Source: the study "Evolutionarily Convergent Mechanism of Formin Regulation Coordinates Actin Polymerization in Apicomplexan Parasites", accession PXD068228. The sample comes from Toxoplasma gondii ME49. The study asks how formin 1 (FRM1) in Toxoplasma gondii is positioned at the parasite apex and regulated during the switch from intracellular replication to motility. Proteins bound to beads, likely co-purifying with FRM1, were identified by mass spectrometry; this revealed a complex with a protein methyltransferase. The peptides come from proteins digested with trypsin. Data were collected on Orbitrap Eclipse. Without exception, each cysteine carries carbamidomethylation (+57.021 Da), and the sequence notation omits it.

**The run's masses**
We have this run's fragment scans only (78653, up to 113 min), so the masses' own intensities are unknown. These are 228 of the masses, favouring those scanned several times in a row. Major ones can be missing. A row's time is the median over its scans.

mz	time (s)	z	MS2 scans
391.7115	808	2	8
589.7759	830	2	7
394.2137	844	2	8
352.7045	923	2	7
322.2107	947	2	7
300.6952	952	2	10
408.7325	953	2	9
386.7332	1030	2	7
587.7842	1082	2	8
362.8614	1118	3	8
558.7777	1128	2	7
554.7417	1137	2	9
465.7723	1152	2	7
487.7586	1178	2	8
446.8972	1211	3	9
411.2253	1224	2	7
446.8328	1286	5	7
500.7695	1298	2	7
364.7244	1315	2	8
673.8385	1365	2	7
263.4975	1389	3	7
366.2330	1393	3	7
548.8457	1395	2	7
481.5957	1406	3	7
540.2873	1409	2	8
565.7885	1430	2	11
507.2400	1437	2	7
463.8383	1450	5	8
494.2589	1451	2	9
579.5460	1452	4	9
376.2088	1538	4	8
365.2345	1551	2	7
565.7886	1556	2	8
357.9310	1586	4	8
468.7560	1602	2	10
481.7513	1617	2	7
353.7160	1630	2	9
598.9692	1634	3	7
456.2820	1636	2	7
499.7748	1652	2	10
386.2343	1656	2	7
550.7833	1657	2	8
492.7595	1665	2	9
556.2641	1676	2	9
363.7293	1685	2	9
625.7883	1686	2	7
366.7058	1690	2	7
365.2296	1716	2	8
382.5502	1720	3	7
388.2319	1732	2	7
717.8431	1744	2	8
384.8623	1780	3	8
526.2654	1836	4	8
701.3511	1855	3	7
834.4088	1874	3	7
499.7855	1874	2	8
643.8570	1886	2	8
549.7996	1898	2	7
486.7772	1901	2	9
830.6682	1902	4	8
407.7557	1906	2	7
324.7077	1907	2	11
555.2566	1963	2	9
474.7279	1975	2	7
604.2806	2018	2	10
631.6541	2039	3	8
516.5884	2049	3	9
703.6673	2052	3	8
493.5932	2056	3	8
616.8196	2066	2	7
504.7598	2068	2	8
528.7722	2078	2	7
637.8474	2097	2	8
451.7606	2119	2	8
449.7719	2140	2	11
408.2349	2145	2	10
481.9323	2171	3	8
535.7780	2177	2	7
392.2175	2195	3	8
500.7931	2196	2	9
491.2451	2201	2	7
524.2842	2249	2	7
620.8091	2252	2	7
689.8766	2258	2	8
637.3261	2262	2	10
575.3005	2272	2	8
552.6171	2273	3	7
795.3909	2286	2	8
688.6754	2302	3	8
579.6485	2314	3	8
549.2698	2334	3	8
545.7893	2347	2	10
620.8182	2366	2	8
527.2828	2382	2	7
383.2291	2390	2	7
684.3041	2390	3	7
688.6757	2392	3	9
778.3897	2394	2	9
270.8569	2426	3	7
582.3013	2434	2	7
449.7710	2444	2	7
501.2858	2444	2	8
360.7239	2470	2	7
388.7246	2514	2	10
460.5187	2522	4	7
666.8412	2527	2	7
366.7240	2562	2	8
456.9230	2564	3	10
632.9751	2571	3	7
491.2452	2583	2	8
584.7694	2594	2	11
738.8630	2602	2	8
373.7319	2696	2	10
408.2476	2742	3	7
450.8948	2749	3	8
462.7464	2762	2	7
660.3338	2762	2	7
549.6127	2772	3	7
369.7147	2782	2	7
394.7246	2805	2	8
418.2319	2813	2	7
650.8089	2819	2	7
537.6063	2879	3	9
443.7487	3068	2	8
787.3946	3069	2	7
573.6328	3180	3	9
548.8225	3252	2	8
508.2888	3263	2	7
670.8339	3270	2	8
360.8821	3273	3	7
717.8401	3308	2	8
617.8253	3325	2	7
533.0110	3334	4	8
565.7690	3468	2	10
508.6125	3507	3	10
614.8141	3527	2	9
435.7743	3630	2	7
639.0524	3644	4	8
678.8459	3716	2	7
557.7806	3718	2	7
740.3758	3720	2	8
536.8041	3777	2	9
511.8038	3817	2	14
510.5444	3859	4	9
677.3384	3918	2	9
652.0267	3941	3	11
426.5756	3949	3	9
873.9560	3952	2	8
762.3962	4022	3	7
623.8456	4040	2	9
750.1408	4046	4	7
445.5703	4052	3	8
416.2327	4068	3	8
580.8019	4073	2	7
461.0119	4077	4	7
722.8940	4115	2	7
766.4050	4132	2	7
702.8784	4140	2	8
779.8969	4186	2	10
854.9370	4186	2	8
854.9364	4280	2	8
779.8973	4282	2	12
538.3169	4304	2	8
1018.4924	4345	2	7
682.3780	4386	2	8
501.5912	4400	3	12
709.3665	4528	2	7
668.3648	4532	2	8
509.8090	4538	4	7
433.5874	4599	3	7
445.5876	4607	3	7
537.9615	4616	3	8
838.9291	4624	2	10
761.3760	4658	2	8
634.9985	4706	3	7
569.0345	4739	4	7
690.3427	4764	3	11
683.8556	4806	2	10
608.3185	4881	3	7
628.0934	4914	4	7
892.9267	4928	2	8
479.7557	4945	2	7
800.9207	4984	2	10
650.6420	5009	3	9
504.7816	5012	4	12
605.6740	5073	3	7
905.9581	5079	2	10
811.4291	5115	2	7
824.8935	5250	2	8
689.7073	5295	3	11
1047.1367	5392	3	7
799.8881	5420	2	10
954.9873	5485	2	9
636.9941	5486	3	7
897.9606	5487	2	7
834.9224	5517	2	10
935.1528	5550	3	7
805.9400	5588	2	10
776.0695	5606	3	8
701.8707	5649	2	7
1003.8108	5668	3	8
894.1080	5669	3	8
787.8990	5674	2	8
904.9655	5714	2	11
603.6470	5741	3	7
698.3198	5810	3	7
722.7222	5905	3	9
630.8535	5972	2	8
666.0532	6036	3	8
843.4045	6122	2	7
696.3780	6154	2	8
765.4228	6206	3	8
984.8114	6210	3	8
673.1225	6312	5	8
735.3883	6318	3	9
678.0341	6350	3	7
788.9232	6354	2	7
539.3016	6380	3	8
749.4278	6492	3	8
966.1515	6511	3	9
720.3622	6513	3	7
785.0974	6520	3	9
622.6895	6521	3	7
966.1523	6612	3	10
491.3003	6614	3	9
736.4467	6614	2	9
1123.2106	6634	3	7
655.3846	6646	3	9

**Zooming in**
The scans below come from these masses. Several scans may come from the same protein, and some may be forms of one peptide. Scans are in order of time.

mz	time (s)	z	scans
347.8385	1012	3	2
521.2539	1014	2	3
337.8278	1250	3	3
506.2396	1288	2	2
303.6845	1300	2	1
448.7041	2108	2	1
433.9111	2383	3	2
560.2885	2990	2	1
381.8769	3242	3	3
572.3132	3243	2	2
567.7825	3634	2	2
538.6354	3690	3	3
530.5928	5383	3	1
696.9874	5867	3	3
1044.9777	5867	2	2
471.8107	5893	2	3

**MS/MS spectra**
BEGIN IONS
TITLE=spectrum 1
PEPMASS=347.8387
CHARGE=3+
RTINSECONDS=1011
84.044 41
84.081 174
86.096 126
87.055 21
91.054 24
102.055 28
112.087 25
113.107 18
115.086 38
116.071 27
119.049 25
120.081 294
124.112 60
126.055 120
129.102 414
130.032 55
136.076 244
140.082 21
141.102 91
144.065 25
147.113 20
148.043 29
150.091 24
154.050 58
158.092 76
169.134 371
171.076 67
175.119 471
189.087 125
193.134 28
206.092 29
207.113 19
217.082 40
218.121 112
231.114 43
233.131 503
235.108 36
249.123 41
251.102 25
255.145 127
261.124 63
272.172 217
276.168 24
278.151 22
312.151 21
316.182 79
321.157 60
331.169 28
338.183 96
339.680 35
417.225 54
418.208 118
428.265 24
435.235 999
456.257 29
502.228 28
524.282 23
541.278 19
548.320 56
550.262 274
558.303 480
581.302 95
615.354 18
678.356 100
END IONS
Fragment ions: 175.119 (y1 +R); 272.172 (y2 +P); 435.235 (y3 +Y); 218.121 (y3^2); 550.262 (y4 +D); 678.356 (y5 +K); 339.680 (y5^2); 217.082 (b2 +SE); 158.092 (y1-17); 255.145 (y2-17); 417.225 (y3-18); 418.208 (y3-17); 331.169 (y5-17^2); 189.087 (a2); 261.124 (internal YP); 276.168 (internal FK); 84.044 (immonium E-18); 84.081 (immonium K-17); 102.055 (immonium E); 112.087 (immonium R-17); 120.081 (immonium F); 136.076 (immonium Y)
Possible identities:
1. SEFKDYPR | secure
Protein: Enoyl-CoA reductase (H2D5N5)

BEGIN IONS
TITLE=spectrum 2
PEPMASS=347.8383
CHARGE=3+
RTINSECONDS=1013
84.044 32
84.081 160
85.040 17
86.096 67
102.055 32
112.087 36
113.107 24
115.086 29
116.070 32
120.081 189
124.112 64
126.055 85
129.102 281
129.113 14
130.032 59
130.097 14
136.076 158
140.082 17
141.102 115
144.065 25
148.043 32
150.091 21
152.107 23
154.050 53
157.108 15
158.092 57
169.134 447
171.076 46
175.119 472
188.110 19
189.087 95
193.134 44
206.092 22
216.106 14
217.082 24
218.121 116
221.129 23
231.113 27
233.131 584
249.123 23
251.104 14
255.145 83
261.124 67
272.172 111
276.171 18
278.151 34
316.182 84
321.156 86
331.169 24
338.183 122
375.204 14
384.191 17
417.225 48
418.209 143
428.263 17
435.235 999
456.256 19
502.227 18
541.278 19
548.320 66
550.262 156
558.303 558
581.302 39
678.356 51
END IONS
The same precursor as scan 1 and at about the same time. Shared peaks include scan 1's b2, y1, y2, y3, y3^2, y4 and y5.
Fragment ions: 175.119 (y1 +R); 272.172 (y2 +P); 435.235 (y3 +Y); 218.121 (y3^2); 550.262 (y4 +D); 678.356 (y5 +K); 217.082 (b2 +SE); 157.108 (y1-18); 158.092 (y1-17); 255.145 (y2-17); 417.225 (y3-18); 418.209 (y3-17); 331.169 (y5-17^2); 189.087 (a2); 261.124 (internal YP); 276.171 (internal FK); 84.044 (immonium E-18); 84.081 (immonium K-17); 102.055 (immonium E); 112.087 (immonium R-17); 120.081 (immonium F); 129.113 (immonium R); 136.076 (immonium Y)
Possible identities:
1. SEFKDYPR | secure
Protein: Enoyl-CoA reductase (H2D5N5)

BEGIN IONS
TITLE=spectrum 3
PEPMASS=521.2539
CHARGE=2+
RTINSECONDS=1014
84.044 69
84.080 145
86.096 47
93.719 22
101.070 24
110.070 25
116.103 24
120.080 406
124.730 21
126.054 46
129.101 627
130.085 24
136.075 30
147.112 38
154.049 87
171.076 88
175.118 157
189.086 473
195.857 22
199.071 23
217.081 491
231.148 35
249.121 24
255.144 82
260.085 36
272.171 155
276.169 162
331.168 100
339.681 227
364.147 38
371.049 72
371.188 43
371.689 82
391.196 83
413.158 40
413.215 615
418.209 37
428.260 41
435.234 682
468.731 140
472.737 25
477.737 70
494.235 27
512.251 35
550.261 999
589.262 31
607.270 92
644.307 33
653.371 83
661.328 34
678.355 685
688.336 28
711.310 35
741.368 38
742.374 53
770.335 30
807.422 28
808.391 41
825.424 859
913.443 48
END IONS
The same neutral mass as scan 2, in a different charge state and at about the same time. Shared peaks include scan 2's b2, y1, y2, y3, y4 and y5.
Fragment ions: 175.118 (y1 +R); 272.171 (y2 +P); 435.234 (y3 +Y); 550.261 (y4 +D); 678.355 (y5 +K); 339.681 (y5^2); 825.424 (y6 +F); 413.215 (y6^2); 477.737 (y7^2 +E); 217.081 (b2 +SE); 364.147 (b3 +F); 607.270 (b5 +KD); 770.335 (b6 +Y); 255.144 (y2-17); 418.209 (y3-17); 661.328 (y5-17); 331.168 (y5-17^2); 808.391 (y6-17); 468.731 (y7-18^2); 199.071 (b2-18); 589.262 (b5-18); 189.086 (a2); 512.251 (p-18^2); 276.169 (internal FK); 391.196 (internal FKD); 84.044 (immonium E-18); 84.080 (immonium K-17); 120.080 (immonium F); 136.075 (immonium Y)
Possible identities:
1. SEFKDYPR | secure
Protein: Enoyl-CoA reductase (H2D5N5)

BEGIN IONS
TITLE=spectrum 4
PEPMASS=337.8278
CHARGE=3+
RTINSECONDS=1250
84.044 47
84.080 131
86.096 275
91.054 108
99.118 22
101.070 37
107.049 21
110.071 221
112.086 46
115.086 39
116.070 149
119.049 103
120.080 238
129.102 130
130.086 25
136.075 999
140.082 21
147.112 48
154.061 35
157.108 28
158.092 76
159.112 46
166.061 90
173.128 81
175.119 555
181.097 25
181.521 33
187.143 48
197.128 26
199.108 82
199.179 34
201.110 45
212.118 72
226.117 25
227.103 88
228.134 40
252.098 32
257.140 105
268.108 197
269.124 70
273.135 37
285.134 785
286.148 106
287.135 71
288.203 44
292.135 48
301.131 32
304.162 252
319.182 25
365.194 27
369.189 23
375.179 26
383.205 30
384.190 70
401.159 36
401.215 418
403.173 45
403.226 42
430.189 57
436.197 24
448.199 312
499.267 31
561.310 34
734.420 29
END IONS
Fragment ions: 175.119 (y1 +R); 304.162 (y2 +E); 401.215 (y3 +P); 201.110 (y3^2); 285.134 (b2 +FH); 448.199 (b3 +Y); 157.108 (y1-18); 158.092 (y1-17); 286.148 (y2-18); 287.135 (y2-17); 383.205 (y3-18); 384.190 (y3-17); 430.189 (b3-18); 257.140 (a2); 199.108 (internal PE-28); 227.103 (internal PE); 273.135 (internal HY-28); 301.131 (internal HY); 84.044 (immonium E-18); 110.071 (immonium H); 112.086 (immonium R-17); 120.080 (immonium F); 136.075 (immonium Y)
Possible identities:
1. FHYYPER | secure
Protein: Enoyl-CoA reductase (H2D5N5)

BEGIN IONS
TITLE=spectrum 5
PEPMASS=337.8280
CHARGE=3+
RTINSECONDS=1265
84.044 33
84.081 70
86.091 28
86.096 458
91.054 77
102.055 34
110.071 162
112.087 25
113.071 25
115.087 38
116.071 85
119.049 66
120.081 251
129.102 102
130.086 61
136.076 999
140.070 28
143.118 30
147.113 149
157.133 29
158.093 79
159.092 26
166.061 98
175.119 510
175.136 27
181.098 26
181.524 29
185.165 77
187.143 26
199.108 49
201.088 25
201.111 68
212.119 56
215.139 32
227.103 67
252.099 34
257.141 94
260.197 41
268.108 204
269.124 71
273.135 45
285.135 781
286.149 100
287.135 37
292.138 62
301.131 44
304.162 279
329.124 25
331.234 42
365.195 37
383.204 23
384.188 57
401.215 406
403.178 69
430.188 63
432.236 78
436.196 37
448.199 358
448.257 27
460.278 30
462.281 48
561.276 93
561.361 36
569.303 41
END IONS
The same precursor as scan 4 and at about the same time. Shared peaks include that scan's b2, b3, y1, y2, y3 and y3^2.
Fragment ions: 175.119 (y1 +R); 304.162 (y2 +E); 401.215 (y3 +P); 201.111 (y3^2); 285.135 (b2 +FH); 448.199 (b3 +Y); 158.093 (y1-17); 286.149 (y2-18); 287.135 (y2-17); 383.204 (y3-18); 384.188 (y3-17); 430.188 (b3-18); 257.141 (a2); 199.108 (internal PE-28); 227.103 (internal PE); 273.135 (internal HY-28); 301.131 (internal HY); 84.044 (immonium E-18); 102.055 (immonium E); 110.071 (immonium H); 112.087 (immonium R-17); 120.081 (immonium F); 136.076 (immonium Y)
Possible identities:
1. FHYYPER | secure
Protein: Enoyl-CoA reductase (H2D5N5)

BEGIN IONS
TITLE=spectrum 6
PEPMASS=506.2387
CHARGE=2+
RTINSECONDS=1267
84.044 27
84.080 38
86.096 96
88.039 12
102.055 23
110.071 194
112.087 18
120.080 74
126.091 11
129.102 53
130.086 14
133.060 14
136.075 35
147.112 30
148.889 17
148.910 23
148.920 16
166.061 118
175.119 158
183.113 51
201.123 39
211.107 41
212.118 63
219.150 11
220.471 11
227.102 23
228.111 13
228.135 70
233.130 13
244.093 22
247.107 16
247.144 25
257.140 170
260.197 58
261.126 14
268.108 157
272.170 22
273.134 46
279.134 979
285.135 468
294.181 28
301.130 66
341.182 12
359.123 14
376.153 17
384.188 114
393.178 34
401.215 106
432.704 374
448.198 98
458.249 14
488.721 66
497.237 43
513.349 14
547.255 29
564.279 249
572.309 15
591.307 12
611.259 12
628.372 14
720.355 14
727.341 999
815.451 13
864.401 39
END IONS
Same neutral mass as scan 5, at another charge and at about the same time. The peaks in common include scan 5's b2, b3, y1 and y3.
Fragment ions: 175.119 (y1 +R); 401.215 (y3 +PE); 564.279 (y4 +Y); 727.341 (y5 +Y); 864.401 (y6 +H); 432.704 (y6^2); 285.135 (b2 +FH); 448.198 (b3 +Y); 611.259 (b4 +Y); 384.188 (y3-17); 547.255 (y4-17); 257.140 (a2); 497.237 (p-18^2); 227.102 (internal PE); 233.130 (internal YP-28); 261.126 (internal YP); 273.134 (internal HY-28); 301.130 (internal HY); 84.044 (immonium E-18); 102.055 (immonium E); 110.071 (immonium H); 112.087 (immonium R-17); 120.080 (immonium F); 136.075 (immonium Y)
Possible identities:
1. FHYYPER | secure
Protein: Enoyl-CoA reductase (H2D5N5)

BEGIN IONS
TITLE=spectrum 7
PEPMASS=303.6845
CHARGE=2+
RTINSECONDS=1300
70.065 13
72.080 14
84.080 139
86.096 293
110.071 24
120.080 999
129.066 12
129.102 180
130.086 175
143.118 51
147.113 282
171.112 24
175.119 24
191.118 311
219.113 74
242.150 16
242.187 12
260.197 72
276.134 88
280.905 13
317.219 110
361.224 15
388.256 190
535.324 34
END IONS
Fragment ions: no ion series assigned
Possible identities: unassigned

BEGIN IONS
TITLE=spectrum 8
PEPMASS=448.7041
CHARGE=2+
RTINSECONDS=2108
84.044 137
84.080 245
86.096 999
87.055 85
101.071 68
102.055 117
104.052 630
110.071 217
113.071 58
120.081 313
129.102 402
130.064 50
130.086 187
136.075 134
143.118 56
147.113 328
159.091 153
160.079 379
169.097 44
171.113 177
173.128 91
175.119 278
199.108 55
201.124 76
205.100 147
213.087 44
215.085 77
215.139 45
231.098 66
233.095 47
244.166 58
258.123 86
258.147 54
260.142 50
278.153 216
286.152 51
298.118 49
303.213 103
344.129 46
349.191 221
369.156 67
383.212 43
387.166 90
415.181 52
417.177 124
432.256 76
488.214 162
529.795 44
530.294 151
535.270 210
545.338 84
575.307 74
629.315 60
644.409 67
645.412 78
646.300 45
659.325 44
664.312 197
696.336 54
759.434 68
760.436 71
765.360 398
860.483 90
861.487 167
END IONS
Fragment ions: 147.113 (y1 +K); 278.153 (y2 +M); 349.191 (y3 +A); 535.270 (y4 +W); 664.312 (y5 +E); 765.360 (y6 +T); 233.095 (b2 +MT); 129.102 (y1-18); 130.086 (y1-17); 260.142 (y2-18); 646.300 (y5-18); 215.085 (b2-18); 344.129 (b3-18); 205.100 (a2); 369.156 (internal EWA-18); 387.166 (internal EWA); 417.177 (internal TEW); 488.214 (internal TEWA); 84.044 (immonium E-18); 84.080 (immonium K-17); 102.055 (immonium E); 104.052 (immonium M); 159.091 (immonium W)
Possible identities:
1. MTEWAMK | secure
Protein: Enoyl-CoA reductase (H2D5N5)

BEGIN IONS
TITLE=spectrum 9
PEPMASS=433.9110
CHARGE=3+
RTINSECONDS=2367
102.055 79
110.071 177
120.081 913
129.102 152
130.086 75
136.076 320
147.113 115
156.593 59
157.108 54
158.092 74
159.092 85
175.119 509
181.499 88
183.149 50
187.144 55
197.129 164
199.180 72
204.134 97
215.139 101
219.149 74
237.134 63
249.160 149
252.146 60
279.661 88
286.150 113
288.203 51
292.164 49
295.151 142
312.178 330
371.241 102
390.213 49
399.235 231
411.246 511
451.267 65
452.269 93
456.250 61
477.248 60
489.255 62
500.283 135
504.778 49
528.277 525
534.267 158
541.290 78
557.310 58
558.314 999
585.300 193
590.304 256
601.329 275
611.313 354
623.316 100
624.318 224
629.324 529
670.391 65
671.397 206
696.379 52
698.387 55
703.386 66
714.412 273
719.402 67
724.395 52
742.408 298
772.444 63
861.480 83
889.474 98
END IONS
Fragment ions: 175.119 (y1 +R); 312.178 (y2 +H); 156.593 (y2^2); 411.246 (y3 +V); 558.314 (y4 +F); 279.661 (y4^2); 671.397 (y5 +L); 772.444 (y6 +T); 286.150 (b2 +RE); 399.235 (b3 +L); 528.277 (b4 +E); 629.324 (b5 +T); 742.408 (b6 +L); 889.474 (b7 +F); 157.108 (y1-18); 158.092 (y1-17); 295.151 (y2-17); 541.290 (y4-17); 611.313 (b5-18); 724.395 (b6-18); 371.241 (a3); 500.283 (a4); 601.329 (a5); 714.412 (a6); 861.480 (a7); 187.144 (internal TL-28); 197.129 (internal TL-18); 215.139 (internal TL); 237.134 (internal VH); 102.055 (immonium E); 110.071 (immonium H); 120.081 (immonium F)
Possible identities:
1. RELETLFVHR | secure
Protein: Enoyl-CoA reductase (H2D5N5)

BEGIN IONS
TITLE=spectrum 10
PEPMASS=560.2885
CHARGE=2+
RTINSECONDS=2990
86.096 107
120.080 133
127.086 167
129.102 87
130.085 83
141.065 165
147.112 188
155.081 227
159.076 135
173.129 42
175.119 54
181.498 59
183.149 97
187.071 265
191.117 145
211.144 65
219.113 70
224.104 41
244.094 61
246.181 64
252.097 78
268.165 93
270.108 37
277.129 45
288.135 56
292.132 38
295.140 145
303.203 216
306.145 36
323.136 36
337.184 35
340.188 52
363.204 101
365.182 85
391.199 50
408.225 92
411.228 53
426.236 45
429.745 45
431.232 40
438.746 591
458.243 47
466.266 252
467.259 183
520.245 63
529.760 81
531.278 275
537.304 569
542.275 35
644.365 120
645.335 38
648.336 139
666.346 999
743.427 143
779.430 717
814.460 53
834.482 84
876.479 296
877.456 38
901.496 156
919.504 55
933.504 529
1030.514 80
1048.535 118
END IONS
Fragment ions: 147.112 (y1 +K); 246.181 (y2 +V); 303.203 (y3 +G); 466.266 (y4 +Y); 537.304 (y5 +A); 666.346 (y6 +E); 779.430 (y7 +L); 876.479 (y8 +P); 438.746 (y8^2); 933.504 (y9 +G); 467.259 (y9^2); 1048.535 (y10 +D); 187.071 (b2 +AD); 244.094 (b3 +G); 129.102 (y1-18); 130.085 (y1-17); 648.336 (y6-18); 1030.514 (y10-18); 323.136 (b4-18); 159.076 (a2); 127.086 (internal GP-28); 155.081 (internal GP); 183.149 (internal PL-28); 211.144 (internal PL); 268.165 (internal GPL); 270.108 (internal DGP); 292.132 (internal AYG); 340.188 (internal PLE); 391.199 (internal AYGV); 86.096 (immonium L/I)
Possible identities:
1. ADGPLEAYGVK | secure
Protein: Enoyl-CoA reductase (H2D5N5)
Probably co-isolated: AFSAVIPESAK (2+), giving 219.113 (b2); 306.145 (b3); 531.278 (y5); 644.365 (y6); 743.427 (y7); 901.496 (y9)

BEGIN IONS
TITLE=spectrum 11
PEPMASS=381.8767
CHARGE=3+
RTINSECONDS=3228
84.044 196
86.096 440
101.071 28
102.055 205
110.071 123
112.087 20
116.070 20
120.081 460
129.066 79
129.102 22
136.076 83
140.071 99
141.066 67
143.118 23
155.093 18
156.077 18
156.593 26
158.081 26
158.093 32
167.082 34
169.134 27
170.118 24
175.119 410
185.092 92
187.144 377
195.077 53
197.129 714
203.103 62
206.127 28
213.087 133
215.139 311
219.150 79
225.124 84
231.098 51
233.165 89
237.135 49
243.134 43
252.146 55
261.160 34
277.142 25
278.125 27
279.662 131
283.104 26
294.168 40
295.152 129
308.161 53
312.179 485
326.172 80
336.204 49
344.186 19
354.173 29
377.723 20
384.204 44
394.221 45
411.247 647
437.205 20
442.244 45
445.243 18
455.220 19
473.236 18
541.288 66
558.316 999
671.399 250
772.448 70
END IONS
Relative to scan 9, this peptide measures about 156.10 Da lighter. Shared peaks include that scan's y1, y2, y2^2, y3, y4, y4^2, y5 and y6. Moved by the same mass: that scan's b3 to 243.134 (b2 here).
Fragment ions: 175.119 (y1 +R); 312.179 (y2 +H); 156.593 (y2^2); 411.247 (y3 +V); 206.127 (y3^2); 558.316 (y4 +F); 279.662 (y4^2); 671.399 (y5 +L); 336.204 (y5^2); 772.448 (y6 +T); 243.134 (b2 +EL); 158.093 (y1-17); 294.168 (y2-18); 295.152 (y2-17); 394.221 (y3-17); 541.288 (y4-17); 377.723 (y6-18^2); 442.244 (y7-18^2); 225.124 (b2-18); 102.055 (a1); 215.139 (a2); 344.186 (a3); 203.103 (internal ET-28); 213.087 (internal ET-18); 231.098 (internal ET); 233.165 (internal LF-28); 237.135 (internal VH); 261.160 (internal LF); 384.204 (internal FVH); 84.044 (immonium E-18); 86.096 (immonium L/I); 110.071 (immonium H); 112.087 (immonium R-17); 120.081 (immonium F)
Possible identities:
1. ELETLFVHR | secure
Protein: Enoyl-CoA reductase (H2D5N5)

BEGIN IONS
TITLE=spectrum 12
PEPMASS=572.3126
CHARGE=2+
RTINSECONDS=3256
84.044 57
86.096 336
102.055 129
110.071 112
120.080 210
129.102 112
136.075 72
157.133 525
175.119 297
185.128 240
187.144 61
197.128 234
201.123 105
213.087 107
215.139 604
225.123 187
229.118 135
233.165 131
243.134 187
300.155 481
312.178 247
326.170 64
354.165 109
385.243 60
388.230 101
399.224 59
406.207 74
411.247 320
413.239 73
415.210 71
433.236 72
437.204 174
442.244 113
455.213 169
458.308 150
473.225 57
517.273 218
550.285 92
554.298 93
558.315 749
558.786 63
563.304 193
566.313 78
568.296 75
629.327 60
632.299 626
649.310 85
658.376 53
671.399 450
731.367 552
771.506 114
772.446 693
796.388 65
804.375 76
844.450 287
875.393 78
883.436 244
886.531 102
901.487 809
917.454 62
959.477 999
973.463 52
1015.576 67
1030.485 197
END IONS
The same neutral mass as scan 11, in a different charge state and at about the same time. Shared peaks include that scan's b2, y1, y2, y3, y4, y5 and y6.
Fragment ions: 175.119 (y1 +R); 312.178 (y2 +H); 411.247 (y3 +V); 558.315 (y4 +F); 671.399 (y5 +L); 772.446 (y6 +T); 901.487 (y7 +E); 243.134 (b2 +EL); 473.225 (b4 +ET); 442.244 (y7-18^2); 225.123 (b2-18); 354.165 (b3-18); 455.213 (b4-18); 568.296 (b5-18); 102.055 (a1); 215.139 (a2); 563.304 (p-18^2); 84.044 (immonium E-18); 86.096 (immonium L/I); 110.071 (immonium H); 120.080 (immonium F)
Possible identities:
1. ELETLFVHR | secure
Protein: Enoyl-CoA reductase (H2D5N5)
Probably co-isolated: AIDLVDEAAAR (2+), giving 185.128 (b2); 300.155 (b3); 388.230 (y4); 413.239 (b4); 517.273 (y5); 632.299 (y6); 731.367 (y7); 844.450 (y8); 959.477 (y9)

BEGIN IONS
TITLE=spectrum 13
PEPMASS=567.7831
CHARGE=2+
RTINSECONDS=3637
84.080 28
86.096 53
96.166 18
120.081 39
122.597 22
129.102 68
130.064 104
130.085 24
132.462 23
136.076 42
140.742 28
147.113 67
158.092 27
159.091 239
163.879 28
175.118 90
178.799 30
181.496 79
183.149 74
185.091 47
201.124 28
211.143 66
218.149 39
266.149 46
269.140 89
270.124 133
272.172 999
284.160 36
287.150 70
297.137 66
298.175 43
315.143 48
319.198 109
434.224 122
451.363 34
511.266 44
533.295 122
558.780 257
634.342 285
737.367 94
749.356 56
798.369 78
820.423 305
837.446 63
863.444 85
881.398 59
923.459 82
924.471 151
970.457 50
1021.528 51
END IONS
Fragment ions: 147.113 (y1 +K); 218.149 (y2 +A); 319.198 (y3 +T); 434.224 (y4 +D); 533.295 (y5 +V); 634.342 (y6 +T); 820.423 (y7 +W); 315.143 (b2 +QW); 129.102 (y1-18); 130.085 (y1-17); 201.124 (y2-17); 297.137 (b2-18); 798.369 (b6-18); 970.457 (b8-18); 287.150 (a2); 558.780 (p-18^2); 84.080 (immonium K-17); 159.091 (immonium W)
Possible identities:
1. QWWTVDTAK | secure
Protein: Enoyl-CoA reductase (H2D5N5)

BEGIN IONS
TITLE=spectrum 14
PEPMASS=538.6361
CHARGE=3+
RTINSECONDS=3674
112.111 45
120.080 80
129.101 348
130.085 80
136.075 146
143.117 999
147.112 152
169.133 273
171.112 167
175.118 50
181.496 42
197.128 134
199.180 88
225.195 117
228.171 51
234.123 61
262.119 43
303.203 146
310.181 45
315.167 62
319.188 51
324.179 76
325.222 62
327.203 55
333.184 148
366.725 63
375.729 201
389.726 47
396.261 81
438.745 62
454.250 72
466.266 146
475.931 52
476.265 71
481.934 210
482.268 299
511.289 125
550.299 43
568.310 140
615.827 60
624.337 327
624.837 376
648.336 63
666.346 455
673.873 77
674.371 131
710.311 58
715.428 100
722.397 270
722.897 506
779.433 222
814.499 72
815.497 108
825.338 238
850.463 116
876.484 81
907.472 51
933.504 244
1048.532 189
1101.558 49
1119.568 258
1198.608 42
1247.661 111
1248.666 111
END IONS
Against scan 10, the neutral mass is about 494.32 Da heavier. Shared peaks include that scan's y3, y4, y6, y7, y8, y8^2, y9 and y10.
Fragment ions: 147.112 (y1 +K); 303.203 (y3 +GV); 466.266 (y4 +Y); 666.346 (y6 +EA); 779.433 (y7 +L); 876.484 (y8 +P); 438.745 (y8^2); 933.504 (y9 +G); 1048.532 (y10 +D); 1119.568 (y11 +A); 1247.661 (y12 +K); 624.337 (y12^2); 673.873 (y13^2 +V); 722.397 (y14^2 +P); 481.934 (y14^3); 171.112 (b2 +GI); 129.101 (y1-18); 130.085 (y1-17); 228.171 (y2-18); 648.336 (y6-18); 1101.558 (y11-18); 615.827 (y12-17^2); 143.117 (a2); 169.133 (internal PV-28); 197.128 (internal PV); 315.167 (internal KAD); 325.222 (internal PVK); 396.261 (internal PVKA); 511.289 (internal PVKAD); 568.310 (internal PVKADG); 136.075 (immonium Y); 482.268 (y14^3 13C); 624.837 (y12^2 13C); 1248.666 (y12 13C)
Possible identities:
1. GIPVKADGPLEAYGVK | secure
Protein: Enoyl-CoA reductase (H2D5N5)

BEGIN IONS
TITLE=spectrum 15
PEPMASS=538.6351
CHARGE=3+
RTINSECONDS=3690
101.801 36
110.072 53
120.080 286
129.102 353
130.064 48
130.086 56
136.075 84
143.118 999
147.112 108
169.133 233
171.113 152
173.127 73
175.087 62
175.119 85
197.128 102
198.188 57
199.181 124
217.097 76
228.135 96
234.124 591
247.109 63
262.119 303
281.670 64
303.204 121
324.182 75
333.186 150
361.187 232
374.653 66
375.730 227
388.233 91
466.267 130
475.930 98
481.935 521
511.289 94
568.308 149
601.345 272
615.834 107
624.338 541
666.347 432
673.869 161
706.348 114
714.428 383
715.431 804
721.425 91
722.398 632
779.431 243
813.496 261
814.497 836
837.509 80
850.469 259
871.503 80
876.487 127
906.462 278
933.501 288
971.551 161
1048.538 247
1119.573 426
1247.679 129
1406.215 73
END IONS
The same precursor as scan 14 and at about the same time. Shared peaks include scan 14's y9, y10, y11, y12, y12^2, y13^2, y14^2 and y14^3.
Fragment ions: 147.112 (y1 +K); 303.204 (y3 +GV); 466.267 (y4 +Y); 666.347 (y6 +EA); 779.431 (y7 +L); 876.487 (y8 +P); 933.501 (y9 +G); 1048.538 (y10 +D); 1119.573 (y11 +A); 1247.679 (y12 +K); 624.338 (y12^2); 673.869 (y13^2 +V); 722.398 (y14^2 +P); 481.935 (y14^3); 171.113 (b2 +GI); 129.102 (y1-18); 130.086 (y1-17); 143.118 (a2); 511.289 (internal PVKAD); 568.308 (internal PVKADG); 136.075 (immonium Y)
Possible identities:
1. GIPVKADGPLEAYGVK | secure
Protein: Enoyl-CoA reductase (H2D5N5)

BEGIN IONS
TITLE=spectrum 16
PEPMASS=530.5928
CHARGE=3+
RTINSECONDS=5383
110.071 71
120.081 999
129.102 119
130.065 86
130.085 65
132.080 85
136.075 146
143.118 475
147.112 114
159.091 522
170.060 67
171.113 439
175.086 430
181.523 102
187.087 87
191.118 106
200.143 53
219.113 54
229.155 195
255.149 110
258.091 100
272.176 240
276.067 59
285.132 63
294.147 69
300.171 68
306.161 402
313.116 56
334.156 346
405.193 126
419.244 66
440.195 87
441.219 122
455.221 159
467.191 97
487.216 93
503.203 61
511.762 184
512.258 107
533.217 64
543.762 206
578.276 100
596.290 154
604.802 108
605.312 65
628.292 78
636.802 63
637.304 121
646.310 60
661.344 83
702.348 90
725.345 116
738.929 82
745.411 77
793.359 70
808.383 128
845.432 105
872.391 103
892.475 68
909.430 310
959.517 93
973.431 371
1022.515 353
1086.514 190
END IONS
Fragment ions: 147.112 (y1 +K); 294.147 (y2 +M(ox)); 441.219 (y3 +F); 578.276 (y4 +H); 725.345 (y5 +F); 872.391 (y6 +M(ox)); 973.431 (y7 +T); 487.216 (y7^2); 1086.514 (y8 +L); 543.762 (y8^2); 636.802 (y9^2 +W); 171.113 (b2 +VA); 129.102 (y1-18); 130.085 (y1-17); 661.344 (y5-64); 808.383 (y6-64); 909.430 (y7-64); 455.221 (y7-64^2); 1022.515 (y8-64); 511.762 (y8-64^2); 604.802 (y9-64^2); 628.292 (y9-17^2); 300.171 (b3-18); 143.118 (a2); 191.118 (internal AF-28); 219.113 (internal AF); 306.161 (internal FW-28); 334.156 (internal FW); 405.193 (internal AFW); 533.217 (internal TM(ox)FH); 110.071 (immonium H); 120.081 (immonium F); 159.091 (immonium W)
Possible identities:
1. VAFWLTM(ox)FHFM(ox)K | secure
Protein: Enoyl-CoA reductase (H2D5N5)

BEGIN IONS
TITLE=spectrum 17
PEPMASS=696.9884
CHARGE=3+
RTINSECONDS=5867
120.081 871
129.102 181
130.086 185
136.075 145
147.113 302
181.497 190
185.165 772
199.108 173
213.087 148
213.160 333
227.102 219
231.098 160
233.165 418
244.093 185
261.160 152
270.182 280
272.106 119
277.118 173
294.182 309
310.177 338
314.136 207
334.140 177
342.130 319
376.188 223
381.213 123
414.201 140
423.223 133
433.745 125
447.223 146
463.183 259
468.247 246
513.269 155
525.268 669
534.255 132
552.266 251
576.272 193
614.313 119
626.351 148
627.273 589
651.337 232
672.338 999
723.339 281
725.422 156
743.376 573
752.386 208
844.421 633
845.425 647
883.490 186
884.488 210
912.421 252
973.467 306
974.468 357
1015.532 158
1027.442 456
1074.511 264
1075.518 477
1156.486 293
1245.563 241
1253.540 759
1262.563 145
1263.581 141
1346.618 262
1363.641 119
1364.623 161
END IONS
Fragment ions: 147.113 (y1 +K); 294.182 (y2 +F); 423.223 (y3 +E); 552.266 (y4 +E); 651.337 (y5 +V); 752.386 (y6 +T); 912.421 (y7 +C); 1027.442 (y8 +D); 1156.486 (y9 +E); 1253.540 (y10 +P); 627.273 (y10^2); 261.160 (b2 +FI); 376.188 (b3 +D); 447.223 (b4 +A); 723.339 (b6 +FE); 129.102 (y1-18); 130.086 (y1-17); 534.255 (y4-18); 233.165 (a2); 334.140 (internal DAF); 342.130 (internal PED); 463.183 (internal DAFE); 120.081 (immonium F)
Possible identities:
1. FIDAFELPEDCTVEEFK | secure
Protein: Enoyl-CoA reductase (H2D5N5)

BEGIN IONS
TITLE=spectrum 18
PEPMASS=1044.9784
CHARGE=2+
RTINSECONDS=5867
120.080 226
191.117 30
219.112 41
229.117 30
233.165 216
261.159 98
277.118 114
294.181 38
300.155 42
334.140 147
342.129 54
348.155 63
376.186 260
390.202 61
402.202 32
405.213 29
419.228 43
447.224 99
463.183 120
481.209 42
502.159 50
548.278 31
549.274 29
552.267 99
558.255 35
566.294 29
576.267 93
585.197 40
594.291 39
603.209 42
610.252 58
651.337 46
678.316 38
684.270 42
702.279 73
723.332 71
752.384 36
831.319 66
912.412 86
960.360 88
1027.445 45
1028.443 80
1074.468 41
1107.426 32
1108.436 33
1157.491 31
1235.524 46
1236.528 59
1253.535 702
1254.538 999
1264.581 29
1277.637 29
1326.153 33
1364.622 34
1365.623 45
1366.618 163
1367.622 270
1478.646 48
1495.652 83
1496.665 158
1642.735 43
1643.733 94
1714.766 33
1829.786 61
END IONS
Same neutral mass as scan 17, at another charge and at about the same time. Shared peaks include scan 17's b6, y2, y4, y5, y6, y7, y8 and y10.
Fragment ions: 294.181 (y2 +FK); 552.267 (y4 +EE); 651.337 (y5 +V); 752.384 (y6 +T); 912.412 (y7 +C); 1027.445 (y8 +D); 1253.535 (y10 +PE); 1366.618 (y11 +L); 1495.652 (y12 +E); 1642.735 (y13 +F); 261.159 (b2 +FI); 376.186 (b3 +D); 447.224 (b4 +A); 594.291 (b5 +F); 723.332 (b6 +E); 405.213 (y3-18); 1235.524 (y10-18); 1478.646 (y12-17); 233.165 (a2); 419.228 (a4); 566.294 (a5); 191.117 (internal AF-28); 219.112 (internal AF); 229.117 (internal ID); 277.118 (internal FE); 300.155 (internal IDA); 334.140 (internal DAF); 342.129 (internal PED); 348.155 (internal AFE); 390.202 (internal FEL); 463.183 (internal DAFE); 502.159 (internal PEDC); 603.209 (internal PEDCT); 702.279 (internal PEDCTV); 120.080 (immonium F); 1236.528 (y10-18 13C); 1254.538 (y10 13C); 1367.622 (y11 13C)
Possible identities:
1. FIDAFELPEDCTVEEFK | secure
Protein: Enoyl-CoA reductase (H2D5N5)

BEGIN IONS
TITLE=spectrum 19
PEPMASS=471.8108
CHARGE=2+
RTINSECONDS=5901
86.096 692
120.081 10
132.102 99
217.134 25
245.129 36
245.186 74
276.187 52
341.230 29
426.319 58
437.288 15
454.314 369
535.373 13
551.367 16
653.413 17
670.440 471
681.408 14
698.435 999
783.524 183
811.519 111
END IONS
Fragment ions: 132.102 (y1 +L); 245.186 (y2 +I); 341.230 (b3 +RAI); 454.314 (b4 +I); 551.367 (b5 +P); 276.187 (b5^2); 698.435 (b6 +F); 811.519 (b7 +I); 437.288 (b4-17); 681.408 (b6-17); 426.319 (a4); 670.440 (a6); 783.524 (a7); 217.134 (internal PF-28); 245.129 (internal PF); 86.096 (immonium L/I); 120.081 (immonium F)
Possible identities:
1. RAIIPFIL | secure
Protein: Enoyl-CoA reductase (H2D5N5)

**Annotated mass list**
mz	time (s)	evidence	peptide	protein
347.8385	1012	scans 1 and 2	SEFKDYPR	Enoyl-CoA reductase (H2D5N5)
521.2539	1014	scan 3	SEFKDYPR	Enoyl-CoA reductase (H2D5N5)
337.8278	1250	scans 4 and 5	FHYYPER	Enoyl-CoA reductase (H2D5N5)
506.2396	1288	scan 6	FHYYPER	Enoyl-CoA reductase (H2D5N5)
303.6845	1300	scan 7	unlabelled	-
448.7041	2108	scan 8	MTEWAMK	Enoyl-CoA reductase (H2D5N5)
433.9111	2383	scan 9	RELETLFVHR	Enoyl-CoA reductase (H2D5N5)
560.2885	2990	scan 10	ADGPLEAYGVK	Enoyl-CoA reductase (H2D5N5)
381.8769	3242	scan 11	ELETLFVHR	Enoyl-CoA reductase (H2D5N5)
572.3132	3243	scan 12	ELETLFVHR	Enoyl-CoA reductase (H2D5N5)
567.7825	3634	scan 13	QWWTVDTAK	Enoyl-CoA reductase (H2D5N5)
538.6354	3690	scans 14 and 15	GIPVKADGPLEAYGVK	Enoyl-CoA reductase (H2D5N5)
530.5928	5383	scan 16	VAFWLTM(ox)FHFM(ox)K	Enoyl-CoA reductase (H2D5N5)
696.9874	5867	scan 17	FIDAFELPEDCTVEEFK	Enoyl-CoA reductase (H2D5N5)
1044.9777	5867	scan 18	FIDAFELPEDCTVEEFK	Enoyl-CoA reductase (H2D5N5)
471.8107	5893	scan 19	RAIIPFIL	Enoyl-CoA reductase (H2D5N5)

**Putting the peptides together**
- Scans 1, 2, 3, 4, 5, 6, 8, 9, 10, 11, 12, 13, 14, 15, 16, 17, 18 and 19: 11 peptides of Enoyl-CoA reductase (H2D5N5). These scans cover residues 12-28, 35-66, 122-143, 268-274, 281-288 and 291-298 of its 298 residues.